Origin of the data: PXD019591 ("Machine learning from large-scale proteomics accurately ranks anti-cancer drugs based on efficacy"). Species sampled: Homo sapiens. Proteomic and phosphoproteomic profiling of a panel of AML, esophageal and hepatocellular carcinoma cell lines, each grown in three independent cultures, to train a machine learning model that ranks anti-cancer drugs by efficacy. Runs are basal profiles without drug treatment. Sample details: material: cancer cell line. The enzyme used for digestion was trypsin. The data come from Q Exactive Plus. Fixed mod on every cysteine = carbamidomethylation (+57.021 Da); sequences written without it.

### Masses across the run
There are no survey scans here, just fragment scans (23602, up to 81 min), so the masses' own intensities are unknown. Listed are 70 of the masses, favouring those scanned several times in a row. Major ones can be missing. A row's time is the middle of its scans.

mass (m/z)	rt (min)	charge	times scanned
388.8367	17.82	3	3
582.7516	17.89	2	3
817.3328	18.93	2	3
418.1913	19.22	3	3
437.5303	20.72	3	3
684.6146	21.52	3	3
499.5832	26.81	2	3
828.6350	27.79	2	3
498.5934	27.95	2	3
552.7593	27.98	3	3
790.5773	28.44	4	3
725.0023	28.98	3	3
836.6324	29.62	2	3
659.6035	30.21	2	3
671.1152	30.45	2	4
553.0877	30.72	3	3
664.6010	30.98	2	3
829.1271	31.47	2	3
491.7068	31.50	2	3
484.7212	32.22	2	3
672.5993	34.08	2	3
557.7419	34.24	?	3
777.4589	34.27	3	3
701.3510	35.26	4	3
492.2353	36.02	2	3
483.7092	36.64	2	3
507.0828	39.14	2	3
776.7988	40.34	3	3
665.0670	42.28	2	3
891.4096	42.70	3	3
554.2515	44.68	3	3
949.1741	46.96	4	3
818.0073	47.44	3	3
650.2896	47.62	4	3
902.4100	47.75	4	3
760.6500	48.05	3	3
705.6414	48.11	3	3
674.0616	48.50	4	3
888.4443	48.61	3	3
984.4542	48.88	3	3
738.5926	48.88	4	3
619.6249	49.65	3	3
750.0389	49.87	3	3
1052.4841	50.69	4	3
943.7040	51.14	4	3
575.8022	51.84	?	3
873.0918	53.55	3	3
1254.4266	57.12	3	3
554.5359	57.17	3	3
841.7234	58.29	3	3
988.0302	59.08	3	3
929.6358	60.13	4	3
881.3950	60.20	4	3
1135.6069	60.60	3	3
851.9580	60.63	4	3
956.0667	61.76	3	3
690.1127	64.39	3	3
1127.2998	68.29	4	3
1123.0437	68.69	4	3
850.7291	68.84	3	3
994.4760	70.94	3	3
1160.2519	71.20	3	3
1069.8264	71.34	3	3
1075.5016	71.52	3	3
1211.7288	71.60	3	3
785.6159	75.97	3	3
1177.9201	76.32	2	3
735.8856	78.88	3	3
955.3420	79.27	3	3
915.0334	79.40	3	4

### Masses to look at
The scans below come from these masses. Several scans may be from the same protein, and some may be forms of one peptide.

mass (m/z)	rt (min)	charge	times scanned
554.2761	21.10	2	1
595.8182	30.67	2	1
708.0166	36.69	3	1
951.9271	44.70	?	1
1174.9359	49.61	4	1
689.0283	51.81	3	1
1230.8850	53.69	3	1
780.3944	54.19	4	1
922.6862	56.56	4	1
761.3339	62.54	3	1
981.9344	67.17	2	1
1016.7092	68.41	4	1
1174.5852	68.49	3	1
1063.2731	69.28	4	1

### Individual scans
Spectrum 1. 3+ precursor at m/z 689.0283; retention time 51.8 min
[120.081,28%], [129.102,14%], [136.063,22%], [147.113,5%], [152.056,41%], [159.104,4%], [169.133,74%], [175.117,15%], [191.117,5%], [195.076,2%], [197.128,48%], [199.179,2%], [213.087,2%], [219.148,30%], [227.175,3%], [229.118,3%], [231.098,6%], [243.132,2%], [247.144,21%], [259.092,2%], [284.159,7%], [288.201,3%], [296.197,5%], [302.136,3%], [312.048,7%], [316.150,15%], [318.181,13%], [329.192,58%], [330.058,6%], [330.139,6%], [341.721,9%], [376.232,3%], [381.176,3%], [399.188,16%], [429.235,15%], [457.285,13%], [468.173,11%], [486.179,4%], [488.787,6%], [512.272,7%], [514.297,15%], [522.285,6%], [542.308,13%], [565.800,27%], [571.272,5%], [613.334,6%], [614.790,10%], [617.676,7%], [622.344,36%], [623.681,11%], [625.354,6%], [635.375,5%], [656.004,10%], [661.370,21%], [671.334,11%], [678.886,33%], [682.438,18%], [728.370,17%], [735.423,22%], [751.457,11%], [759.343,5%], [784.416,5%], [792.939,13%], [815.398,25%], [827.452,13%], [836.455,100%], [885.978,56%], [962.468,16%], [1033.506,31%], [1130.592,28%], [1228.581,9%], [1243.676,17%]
Labelled peaks: 169.133 is a(2), 175.117 is y(1), 197.128 is b(2), 199.179 is internal LL-CO, 227.175 is internal LL, 229.118 is internal DL, 284.159 is internal PVS, 296.197 is b(3), 302.136 is internal VSD, 316.150 is internal SDL, 329.192 is y(3), 341.721 is y(6)++, 376.232 is y(7)-H3PO4++, 399.188 is internal PVSD, 429.235 is internal SDLL, 457.285 is y(4), 512.272 is internal PVSDL, 522.285 is y(9)-H3PO4++, 565.800 is y(10)-H3PO4++, 571.272 is y(9)++, 614.790 is y(10)++, 622.344 is y(11)-H3PO4++, 625.354 is internal PVSDLL, 656.004 is y(17)+++, 671.334 is y(11)++, 678.886 is y(12)-H3PO4++, 682.438 is y(6), 735.423 is y(13)-H3PO4++, 751.457 is y(7)-H3PO4, 784.416 is y(13)++, 792.939 is y(14)-H3PO4++, 836.455 is y(15)-H3PO4++, 1130.592 is y(10)-H3PO4, 1228.581 is y(10), 1243.676 is y(11)-H3PO4
Shortlist:
1) VPVSDLLLSYES[+79.9663]PKKPGR [high]

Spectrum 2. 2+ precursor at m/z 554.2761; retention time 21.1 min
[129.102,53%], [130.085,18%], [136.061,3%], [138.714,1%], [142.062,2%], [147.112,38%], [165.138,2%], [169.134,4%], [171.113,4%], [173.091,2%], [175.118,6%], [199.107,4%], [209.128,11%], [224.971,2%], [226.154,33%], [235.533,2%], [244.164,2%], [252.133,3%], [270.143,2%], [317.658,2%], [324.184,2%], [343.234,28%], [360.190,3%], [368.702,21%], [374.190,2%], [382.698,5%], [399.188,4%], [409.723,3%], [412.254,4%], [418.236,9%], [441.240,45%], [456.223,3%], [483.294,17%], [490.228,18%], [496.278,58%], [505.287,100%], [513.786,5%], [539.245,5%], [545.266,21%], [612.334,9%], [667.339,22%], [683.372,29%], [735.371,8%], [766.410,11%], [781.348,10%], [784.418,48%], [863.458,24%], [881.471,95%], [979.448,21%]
Labelled peaks: 129.102 is y(1)-H2O, 130.085 is y(1)-NH3, 147.112 is y(1), 171.113 is internal PT-CO, 173.091 is internal TA, 199.107 is internal PT, 209.128 is b(2)-NH3, 226.154 is b(2), 252.133 is internal PTA-H2O, 270.143 is internal PTA, 343.234 is y(3), 382.698 is b(8)-H3PO4++, 399.188 is internal PTAE, 412.254 is y(4)-H3PO4, 441.240 is y(9)-H3PO4++, 483.294 is y(5)-H3PO4, 490.228 is y(9)++, 505.287 is precursor-H3PO4++, 545.266 is precursor-H2O++, 612.334 is y(6)-H3PO4, 667.339 is b(7)-H3PO4, 683.372 is y(7)-H3PO4, 781.348 is y(7), 784.418 is y(8)-H3PO4, 863.458 is b(9)-H3PO4, 881.471 is y(9)-H3PO4, 979.448 is y(9)
Shortlist:
1) KPTAEAS[+79.9663]PVK [high]

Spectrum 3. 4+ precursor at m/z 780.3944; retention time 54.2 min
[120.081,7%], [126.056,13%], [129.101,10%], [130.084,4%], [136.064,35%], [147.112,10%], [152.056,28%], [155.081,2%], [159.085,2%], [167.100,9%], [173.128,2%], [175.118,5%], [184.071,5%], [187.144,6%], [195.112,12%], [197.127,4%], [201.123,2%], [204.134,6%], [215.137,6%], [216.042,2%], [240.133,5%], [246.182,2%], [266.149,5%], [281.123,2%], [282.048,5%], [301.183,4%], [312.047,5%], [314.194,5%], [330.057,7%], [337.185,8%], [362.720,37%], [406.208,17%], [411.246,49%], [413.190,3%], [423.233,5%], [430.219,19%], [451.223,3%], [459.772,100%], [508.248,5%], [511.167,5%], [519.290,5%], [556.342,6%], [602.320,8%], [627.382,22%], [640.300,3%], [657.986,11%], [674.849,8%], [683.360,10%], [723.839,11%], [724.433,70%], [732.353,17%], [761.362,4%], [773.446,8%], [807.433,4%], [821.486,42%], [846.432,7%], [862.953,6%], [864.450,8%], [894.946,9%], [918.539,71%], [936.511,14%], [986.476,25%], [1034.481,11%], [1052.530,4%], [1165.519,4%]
Labelled peaks: 129.101 is y(1)-H2O, 130.084 is y(1)-NH3, 147.112 is y(1), 155.081 is internal PG, 173.128 is internal SL-CO, 184.071 is b(2)-H3PO4, 195.112 is internal PP, 201.123 is internal SL, 240.133 is internal PAA, 246.182 is y(2), 266.149 is internal PPA, 281.123 is b(3)-H3PO4, 282.048 is b(2), 314.194 is y(7)++, 337.185 is internal PPAA, 362.720 is y(8)++, 411.246 is y(9)++, 459.772 is y(10)++, 508.248 is b(6)-H3PO4, 519.290 is internal PPPGLG, 627.382 is y(7), 724.433 is y(8), 807.433 is b(9)-H3PO4, 821.486 is y(9), 918.539 is y(10)
Shortlist:
1) NS[+79.9663]PGLGSLVSPHGPHM[+15.9949]PPAASIPPPPGLGGVK [fairly high]

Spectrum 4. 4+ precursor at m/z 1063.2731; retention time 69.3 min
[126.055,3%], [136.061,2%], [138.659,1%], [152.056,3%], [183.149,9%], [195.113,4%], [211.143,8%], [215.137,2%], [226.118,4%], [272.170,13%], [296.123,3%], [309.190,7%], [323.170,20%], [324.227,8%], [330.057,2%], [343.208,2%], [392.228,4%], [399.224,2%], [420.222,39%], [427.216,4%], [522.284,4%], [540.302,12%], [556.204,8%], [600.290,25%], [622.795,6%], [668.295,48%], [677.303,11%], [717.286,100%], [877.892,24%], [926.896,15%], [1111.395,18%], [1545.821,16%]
Labelled peaks: 183.149 is internal PI-CO, 195.113 is internal PP, 211.143 is internal PI, 226.118 is internal PQ, 272.170 is y(2), 296.123 is b(3)-H2O, 323.170 is internal PPQ, 324.227 is internal PIL, 343.208 is y(3), 399.224 is a(4), 420.222 is internal PPPQ, 427.216 is b(4), 522.284 is b(5)-H2O, 540.302 is b(5), 556.204 is y(9)++, 600.290 is y(5), 668.295 is y(12)-H3PO4++, 717.286 is y(12)++, 877.892 is y(16)-H3PO4++, 926.896 is y(16)++, 1111.395 is y(9)
Shortlist:
1) DTPILLEAPTGLAEGSSLHTPLALPPPQPPQPSCS[+79.9663]PCAPR [low]
2) DTPILLEAPTGLAEGSSLHTPLALPPPQPPQPS[+79.9663]CSPCAPR [very low]

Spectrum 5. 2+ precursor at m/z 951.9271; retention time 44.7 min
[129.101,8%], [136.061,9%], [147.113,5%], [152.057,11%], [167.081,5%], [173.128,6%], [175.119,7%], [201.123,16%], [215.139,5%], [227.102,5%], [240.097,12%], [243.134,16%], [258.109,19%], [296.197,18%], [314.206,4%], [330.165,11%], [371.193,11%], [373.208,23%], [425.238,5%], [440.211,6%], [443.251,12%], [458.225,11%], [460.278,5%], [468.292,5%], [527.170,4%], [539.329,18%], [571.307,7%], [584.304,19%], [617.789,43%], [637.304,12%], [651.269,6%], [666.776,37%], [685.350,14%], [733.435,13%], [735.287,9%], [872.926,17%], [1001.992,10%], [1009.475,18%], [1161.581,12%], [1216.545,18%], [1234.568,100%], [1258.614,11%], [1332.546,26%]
Labelled peaks: 129.101 is y(1)-H2O, 147.113 is y(1), 173.128 is a(2), 201.123 is b(2), 215.139 is internal LE-CO, 227.102 is internal PE, 240.097 is internal EQ-H2O, 243.134 is internal LE, 258.109 is internal EQ, 296.197 is b(3)-H2O, 314.206 is b(3), 330.165 is internal SLE, 371.193 is internal LEQ, 373.208 is y(3), 425.238 is b(4)-H2O, 443.251 is b(4), 458.225 is internal SLEQ, 571.307 is b(5), 584.304 is y(5), 617.789 is y(12)-H3PO4++, 666.776 is y(12)++, 685.350 is y(6), 1234.568 is y(12)-H3PO4, 1332.546 is y(12)
Shortlist:
1) ISLEQPPNGS[+79.9663]DTPNPEK [fairly high]
2) ISLEQPPNGSDT[+79.9663]PNPEK [very low]

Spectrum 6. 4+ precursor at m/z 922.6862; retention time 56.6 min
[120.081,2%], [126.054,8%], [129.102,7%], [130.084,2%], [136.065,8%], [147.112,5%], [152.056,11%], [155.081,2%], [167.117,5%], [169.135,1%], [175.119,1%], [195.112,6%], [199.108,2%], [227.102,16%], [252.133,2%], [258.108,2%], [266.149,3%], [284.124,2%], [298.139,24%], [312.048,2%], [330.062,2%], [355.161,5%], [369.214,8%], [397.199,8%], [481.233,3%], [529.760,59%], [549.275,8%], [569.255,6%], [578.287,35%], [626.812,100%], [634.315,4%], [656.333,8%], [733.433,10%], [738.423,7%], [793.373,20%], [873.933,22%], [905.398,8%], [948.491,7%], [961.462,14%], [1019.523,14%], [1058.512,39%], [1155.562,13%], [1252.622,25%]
Labelled peaks: 129.102 is y(1)-H2O, 130.084 is y(1)-NH3, 147.112 is y(1), 155.081 is internal GP, 167.117 is internal PP-CO, 195.112 is internal PP, 199.108 is internal PE-CO, 227.102 is internal PE, 252.133 is internal PPG, 258.108 is internal QE, 266.149 is internal PPA, 284.124 is internal GPE, 298.139 is internal APE, 355.161 is internal EPQ, 481.233 is y(9)++, 529.760 is y(10)++, 569.255 is b(6), 578.287 is y(11)++, 626.812 is y(12)++, 793.373 is y(7), 905.398 is b(9)-H2O, 961.462 is y(9), 1058.512 is y(10), 1155.562 is y(11), 1252.622 is y(12)
Shortlist:
1) DGLGPEPQEPPPGPPPS[+79.9663]PAAAPEAVPPPPAPPSYSDK [low]

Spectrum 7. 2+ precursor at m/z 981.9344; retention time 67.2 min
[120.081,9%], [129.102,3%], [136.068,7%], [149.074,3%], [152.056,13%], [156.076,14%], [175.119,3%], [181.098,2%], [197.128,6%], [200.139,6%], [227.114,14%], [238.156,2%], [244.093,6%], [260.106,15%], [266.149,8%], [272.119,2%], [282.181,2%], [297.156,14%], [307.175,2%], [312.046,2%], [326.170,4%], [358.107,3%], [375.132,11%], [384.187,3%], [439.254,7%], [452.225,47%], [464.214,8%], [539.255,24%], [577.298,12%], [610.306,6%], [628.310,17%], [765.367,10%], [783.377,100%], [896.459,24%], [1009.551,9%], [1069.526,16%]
Labelled peaks: 120.081 is imm(F), 156.076 is y(1), 197.128 is internal PV, 227.114 is y(2), 244.093 is internal QD, 260.106 is b(2), 297.156 is internal PQA, 326.170 is internal PVE, 358.107 is b(3)-NH3, 375.132 is b(3), 384.187 is internal SPQA, 439.254 is internal PVEL, 452.225 is y(4), 539.255 is y(5), 628.310 is internal PFSPQA, 765.367 is y(7)-H2O, 783.377 is y(7), 896.459 is y(8), 1009.551 is y(9)
Shortlist:
1) MQDSS[+79.9663]PVELLPFSPQAH [fairly high]
2) MQDS[+79.9663]SPVELLPFSPQAH [very low]

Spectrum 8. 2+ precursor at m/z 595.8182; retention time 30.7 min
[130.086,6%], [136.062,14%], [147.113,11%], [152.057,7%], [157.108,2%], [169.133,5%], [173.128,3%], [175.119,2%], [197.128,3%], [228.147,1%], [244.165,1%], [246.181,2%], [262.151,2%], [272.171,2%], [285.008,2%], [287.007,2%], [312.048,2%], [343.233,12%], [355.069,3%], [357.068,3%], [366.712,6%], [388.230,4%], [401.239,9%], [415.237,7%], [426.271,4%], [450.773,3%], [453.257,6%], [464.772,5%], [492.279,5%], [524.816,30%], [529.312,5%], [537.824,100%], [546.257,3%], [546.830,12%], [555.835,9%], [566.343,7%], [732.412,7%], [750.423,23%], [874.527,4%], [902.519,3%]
Labelled peaks: 130.086 is y(1)-NH3, 147.113 is y(1), 228.147 is b(2), 246.181 is y(2), 343.233 is y(3), 426.271 is y(4)-H3PO4, 453.257 is b(4), 546.830 is precursor-H3PO4++, 566.343 is b(5), 750.423 is b(7)-H3PO4
Shortlist:
1) RAPQITT[+79.9663]PVK [fairly high]
2) RAPQIT[+79.9663]TPVK [very low]

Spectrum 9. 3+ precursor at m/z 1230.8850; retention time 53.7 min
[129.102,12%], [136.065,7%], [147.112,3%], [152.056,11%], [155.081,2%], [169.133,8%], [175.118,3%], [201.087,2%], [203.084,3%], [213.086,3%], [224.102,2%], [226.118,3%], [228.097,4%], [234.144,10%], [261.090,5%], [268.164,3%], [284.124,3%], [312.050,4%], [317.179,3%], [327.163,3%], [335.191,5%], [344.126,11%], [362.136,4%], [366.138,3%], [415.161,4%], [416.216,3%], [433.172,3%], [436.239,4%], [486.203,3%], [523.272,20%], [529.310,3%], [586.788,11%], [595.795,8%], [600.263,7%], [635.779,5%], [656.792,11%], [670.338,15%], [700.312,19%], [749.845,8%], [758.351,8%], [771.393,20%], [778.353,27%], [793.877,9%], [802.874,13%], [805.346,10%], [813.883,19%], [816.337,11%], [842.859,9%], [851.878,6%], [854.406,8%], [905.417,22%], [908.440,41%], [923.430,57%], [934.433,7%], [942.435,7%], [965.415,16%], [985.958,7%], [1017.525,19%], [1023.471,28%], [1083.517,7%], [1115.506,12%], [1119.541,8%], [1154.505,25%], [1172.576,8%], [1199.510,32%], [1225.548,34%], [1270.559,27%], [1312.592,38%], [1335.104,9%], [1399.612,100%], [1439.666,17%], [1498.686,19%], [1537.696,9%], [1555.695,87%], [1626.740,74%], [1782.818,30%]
Labelled peaks: 129.102 is y(1)-H2O, 147.112 is y(1), 155.081 is internal GP, 201.087 is b(2), 203.084 is internal AM, 226.118 is internal GPA, 234.144 is y(2), 261.090 is internal ME, 268.164 is internal PVA, 317.179 is y(3)-H2O, 327.163 is y(6)-NH3++, 335.191 is y(3), 344.126 is internal MET-H2O, 362.136 is internal MET, 433.172 is internal AMET, 436.239 is y(4), 523.272 is y(5), 595.795 is b(13)-H3PO4++, 600.263 is b(12)-H2O++, 635.779 is b(13)-H2O++, 656.792 is y(12)++, 670.338 is y(6), 700.312 is y(13)++, 749.845 is y(14)++, 771.393 is y(7), 778.353 is y(15)++, 805.346 is y(16)-NH3++, 813.883 is y(16)++, 816.337 is b(16)-H2O++, 851.878 is b(17)-H2O++, 854.406 is b(9), 908.440 is y(8), 923.430 is b(10)-H3PO4, 934.433 is b(20)-H3PO4++, 942.435 is y(19)++, 985.958 is y(20)++, 1023.471 is y(9), 1119.541 is b(12)-H3PO4, 1154.505 is y(10), 1199.510 is b(12)-H2O, 1225.548 is y(11), 1270.559 is b(13)-H2O, 1312.592 is y(12), 1399.612 is y(13), 1498.686 is y(14), 1537.696 is y(15)-H2O, 1555.695 is y(15), 1626.740 is y(16), 1782.818 is y(18)
Shortlist:
1) EAGSGPARQS[+79.9663]PVAMETASTGVAGVSSAMDHTFSTTSK [fairly high]
2) EAGS[+79.9663]GPARQSPVAMETASTGVAGVSSAMDHTFSTTSK [very low]

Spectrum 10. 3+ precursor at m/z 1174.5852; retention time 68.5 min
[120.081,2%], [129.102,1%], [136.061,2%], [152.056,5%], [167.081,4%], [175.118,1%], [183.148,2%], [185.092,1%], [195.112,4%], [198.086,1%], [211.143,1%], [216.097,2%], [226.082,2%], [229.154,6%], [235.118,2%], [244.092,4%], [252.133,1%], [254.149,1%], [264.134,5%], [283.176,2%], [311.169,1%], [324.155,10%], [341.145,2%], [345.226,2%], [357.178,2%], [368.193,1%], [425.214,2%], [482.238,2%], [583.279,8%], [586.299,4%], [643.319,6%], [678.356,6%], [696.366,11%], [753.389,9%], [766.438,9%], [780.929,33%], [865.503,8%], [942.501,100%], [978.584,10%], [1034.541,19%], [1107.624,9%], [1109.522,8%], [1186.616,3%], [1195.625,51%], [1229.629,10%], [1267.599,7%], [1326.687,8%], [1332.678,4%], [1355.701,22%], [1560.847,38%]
Labelled peaks: 120.081 is imm(F), 167.081 is internal PS-H2O, 185.092 is internal PS, 195.112 is internal PP, 198.086 is b(3)-H2O, 211.143 is y(2)-H2O, 216.097 is b(3), 226.082 is internal GGE-H2O, 229.154 is y(2), 235.118 is internal PH, 244.092 is internal GGE, 252.133 is internal GPP, 311.169 is b(4)-H2O, 324.155 is internal PPE, 341.145 is internal EPGG, 357.178 is internal GGEI, 368.193 is b(5)-H2O, 425.214 is b(6)-H2O, 482.238 is b(7)-H2O, 583.279 is b(8)-H2O, 696.366 is b(9)-H2O, 753.389 is b(10)-H2O, 766.438 is y(6), 780.929 is y(14)++, 865.503 is y(7), 942.501 is y(17)++, 978.584 is y(8), 1034.541 is y(19)++, 1107.624 is y(9), 1186.616 is y(23)-H2O++, 1195.625 is y(23)++, 1355.701 is y(27)-H3PO4++, 1560.847 is y(14)
Shortlist:
1) GGTLGGGTLGPPS[+79.9663]PPGAPSPPEPGGEIELVFRPHPL [fairly high]

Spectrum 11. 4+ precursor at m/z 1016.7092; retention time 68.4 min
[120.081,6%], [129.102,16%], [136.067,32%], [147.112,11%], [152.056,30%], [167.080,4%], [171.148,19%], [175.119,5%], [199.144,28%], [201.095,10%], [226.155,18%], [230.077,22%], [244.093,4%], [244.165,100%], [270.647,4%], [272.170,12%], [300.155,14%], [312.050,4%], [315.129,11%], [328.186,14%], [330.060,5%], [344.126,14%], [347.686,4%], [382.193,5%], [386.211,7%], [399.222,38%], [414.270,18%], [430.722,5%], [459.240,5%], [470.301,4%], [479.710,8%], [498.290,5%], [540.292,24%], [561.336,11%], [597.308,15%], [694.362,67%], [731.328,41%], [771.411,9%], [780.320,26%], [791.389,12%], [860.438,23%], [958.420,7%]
Labelled peaks: 175.119 is y(1), 230.077 is b(2), 270.647 is y(6)++, 272.170 is y(2), 300.155 is internal EAV, 315.129 is internal NEA, 344.126 is internal PMD, 347.686 is y(8)++, 382.193 is y(9)-H3PO4++, 386.211 is y(4), 430.722 is y(10)-H3PO4++, 459.240 is y(11)-H3PO4++, 479.710 is y(10)++, 540.292 is y(6), 597.308 is y(7), 694.362 is y(8), 731.328 is y(17)-H3PO4++, 780.320 is y(17)++, 860.438 is y(10)-H3PO4, 958.420 is y(10)
Shortlist:
1) NDINEAVALLTNERPGLDYGGYEPMDSGGGPS[+79.9663]PGPGGGPR [fairly high]

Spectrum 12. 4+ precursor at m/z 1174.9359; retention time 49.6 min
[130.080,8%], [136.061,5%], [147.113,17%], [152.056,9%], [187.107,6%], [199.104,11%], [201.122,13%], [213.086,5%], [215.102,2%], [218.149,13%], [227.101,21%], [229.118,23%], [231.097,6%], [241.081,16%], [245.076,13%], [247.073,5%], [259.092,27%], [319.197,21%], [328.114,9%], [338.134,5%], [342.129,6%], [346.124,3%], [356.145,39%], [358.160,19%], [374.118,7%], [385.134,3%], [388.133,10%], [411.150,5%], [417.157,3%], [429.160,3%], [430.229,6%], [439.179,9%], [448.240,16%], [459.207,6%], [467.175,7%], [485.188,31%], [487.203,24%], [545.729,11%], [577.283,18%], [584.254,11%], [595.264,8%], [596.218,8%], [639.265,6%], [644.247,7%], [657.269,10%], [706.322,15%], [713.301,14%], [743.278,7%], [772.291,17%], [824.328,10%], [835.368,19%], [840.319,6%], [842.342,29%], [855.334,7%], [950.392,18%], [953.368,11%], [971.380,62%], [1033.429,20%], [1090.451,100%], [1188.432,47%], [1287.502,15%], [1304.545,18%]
Labelled peaks: 147.113 is y(1), 187.107 is internal DV-CO, 201.122 is a(2), 213.086 is internal ET-H2O, 215.102 is internal DV, 218.149 is y(2), 227.101 is internal EP, 229.118 is b(2), 231.097 is internal ET, 241.081 is internal EE-H2O, 245.076 is internal ED, 247.073 is internal MD, 259.092 is internal EE, 319.197 is y(3), 328.114 is internal EDT-H2O, 338.134 is internal EEP-H2O, 346.124 is internal EDT, 356.145 is internal EEP, 358.160 is b(3), 374.118 is internal EDE, 388.133 is internal EEE, 430.229 is y(4)-H2O, 448.240 is y(4), 459.207 is a(4), 485.188 is internal EEEP, 487.203 is b(4), 545.729 is y(10)-H3PO4++, 577.283 is y(5), 584.254 is b(5), 595.264 is y(11)-H3PO4++, 644.247 is y(11)++, 657.269 is internal PEETAE, 706.322 is y(6), 713.301 is b(6), 824.328 is b(7)-H2O, 835.368 is y(7), 842.342 is b(7), 950.392 is y(8), 953.368 is b(8)-H2O, 971.380 is b(8), 1033.429 is y(9)-H3PO4, 1090.451 is y(10)-H3PO4, 1188.432 is y(10), 1287.502 is y(11), 1304.545 is y(12)-H3PO4
Shortlist:
1) VEEEPEEEPEETAEDTTEDTEQDEDEEMDVGT[+79.9663]DEEEETAK [fairly high]

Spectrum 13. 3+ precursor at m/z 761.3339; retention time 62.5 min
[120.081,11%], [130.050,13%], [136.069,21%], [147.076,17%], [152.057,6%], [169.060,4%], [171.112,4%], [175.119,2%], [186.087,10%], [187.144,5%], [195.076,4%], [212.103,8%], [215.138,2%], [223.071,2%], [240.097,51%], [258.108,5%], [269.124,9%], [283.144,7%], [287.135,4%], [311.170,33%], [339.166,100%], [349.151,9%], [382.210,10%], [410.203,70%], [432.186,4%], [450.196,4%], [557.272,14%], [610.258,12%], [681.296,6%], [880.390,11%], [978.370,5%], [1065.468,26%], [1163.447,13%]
Labelled peaks: 120.081 is imm(F), 130.050 is y(1)-NH3, 147.076 is y(1), 171.112 is internal VA, 186.087 is internal GQ, 187.144 is internal TL-CO, 212.103 is a(2), 215.138 is internal TL, 223.071 is b(2)-NH3, 240.097 is b(2), 258.108 is y(2)-H2O, 269.124 is internal GQT-H2O, 287.135 is internal GQT, 311.170 is a(3), 339.166 is b(3), 349.151 is internal YGQ, 382.210 is a(4), 410.203 is b(4), 450.196 is internal YGQT, 557.272 is b(5), 610.258 is y(5)-H3PO4, 681.296 is y(6)-H3PO4, 880.390 is y(8)-H3PO4, 978.370 is y(8), 1065.468 is y(10)-H3PO4, 1163.447 is y(10)
Shortlist:
1) [-17.0265]-QQVAFYGQTLGQAQAHS[+79.9663]QEQ [fairly high]

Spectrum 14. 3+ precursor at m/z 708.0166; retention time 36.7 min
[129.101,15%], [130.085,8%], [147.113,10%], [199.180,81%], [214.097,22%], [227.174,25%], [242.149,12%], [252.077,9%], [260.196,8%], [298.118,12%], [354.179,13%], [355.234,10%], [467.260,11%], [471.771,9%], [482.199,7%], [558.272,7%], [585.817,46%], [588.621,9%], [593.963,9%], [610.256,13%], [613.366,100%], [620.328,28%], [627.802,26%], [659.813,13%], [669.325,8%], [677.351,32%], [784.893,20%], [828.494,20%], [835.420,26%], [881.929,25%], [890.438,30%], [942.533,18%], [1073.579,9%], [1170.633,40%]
Labelled peaks: 129.101 is y(1)-H2O, 130.085 is y(1)-NH3, 147.113 is y(1), 199.180 is a(2), 227.174 is b(2), 242.149 is internal LQ, 260.196 is y(2), 354.179 is internal PQQ, 355.234 is b(3), 467.260 is internal PQQI, 471.771 is y(8)++, 558.272 is internal PMNSK, 585.817 is y(10)++, 613.366 is y(5), 620.328 is y(11)-H3PO4++, 677.351 is y(12)-H3PO4++, 784.893 is y(14)-H3PO4++, 828.494 is y(7), 835.420 is y(15)-H3PO4++, 942.533 is y(8), 1073.579 is y(9), 1170.633 is y(10)
Shortlist:
1) LLQTTNNS[+79.9663]PMNSKPQQIK [high]

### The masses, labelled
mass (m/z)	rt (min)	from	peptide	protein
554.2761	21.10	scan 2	KPTAEAS[+79.9663]PVK	C15orf39
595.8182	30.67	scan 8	RAPQITT[+79.9663]PVK (site uncertain)	RTN1
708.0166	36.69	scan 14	LLQTTNNS[+79.9663]PMNSKPQQIK	GTPBP1
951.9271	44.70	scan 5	ISLEQPPNGS[+79.9663]DTPNPEK (site uncertain)	DDX20
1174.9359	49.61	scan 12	VEEEPEEEPEETAEDTTEDTEQDEDEEMDVGT[+79.9663]DEEEETAK	HSP90B1
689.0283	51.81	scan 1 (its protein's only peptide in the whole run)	VPVSDLLLSYES[+79.9663]PKKPGR	TBCE (rests on one peptide)
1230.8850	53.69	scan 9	EAGSGPARQS[+79.9663]PVAMETASTGVAGVSSAMDHTFSTTSK (site uncertain)	RTN1
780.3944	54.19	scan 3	NS[+79.9663]PGLGSLVSPHGPHM[+15.9949]PPAASIPPPPGLGGVK	RNF214
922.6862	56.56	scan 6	DGLGPEPQEPPPGPPPS[+79.9663]PAAAPEAVPPPPAPPSYSDK (uncertain)	ZFPM1, if the peptide is right
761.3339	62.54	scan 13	[-17.0265]-QQVAFYGQTLGQAQAHS[+79.9663]QEQ	FUBP3
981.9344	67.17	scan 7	MQDSS[+79.9663]PVELLPFSPQAH (site uncertain)	C15orf39
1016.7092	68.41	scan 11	NDINEAVALLTNERPGLDYGGYEPMDSGGGPS[+79.9663]PGPGGGPR	USP24
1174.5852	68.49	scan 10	GGTLGGGTLGPPS[+79.9663]PPGAPSPPEPGGEIELVFRPHPL	RING1
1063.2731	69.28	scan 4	DTPILLEAPTGLAEGSSLHTPLALPPPQPPQPSCS[+79.9663]PCAPR (uncertain)	SP110, if the peptide is right

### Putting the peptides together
- Scans 2 and 7: 2 peptides of Uncharacterized protein C15orf39 (C15orf39, Q6ZRI6). These scans cover residues 104-120 and 580-589 of its 1047 residues.
- Scans 8 and 9: 2 peptides of Reticulon-1 (RTN1, Q16799). These scans cover residues 62-98 and 273-282 of its 776 residues.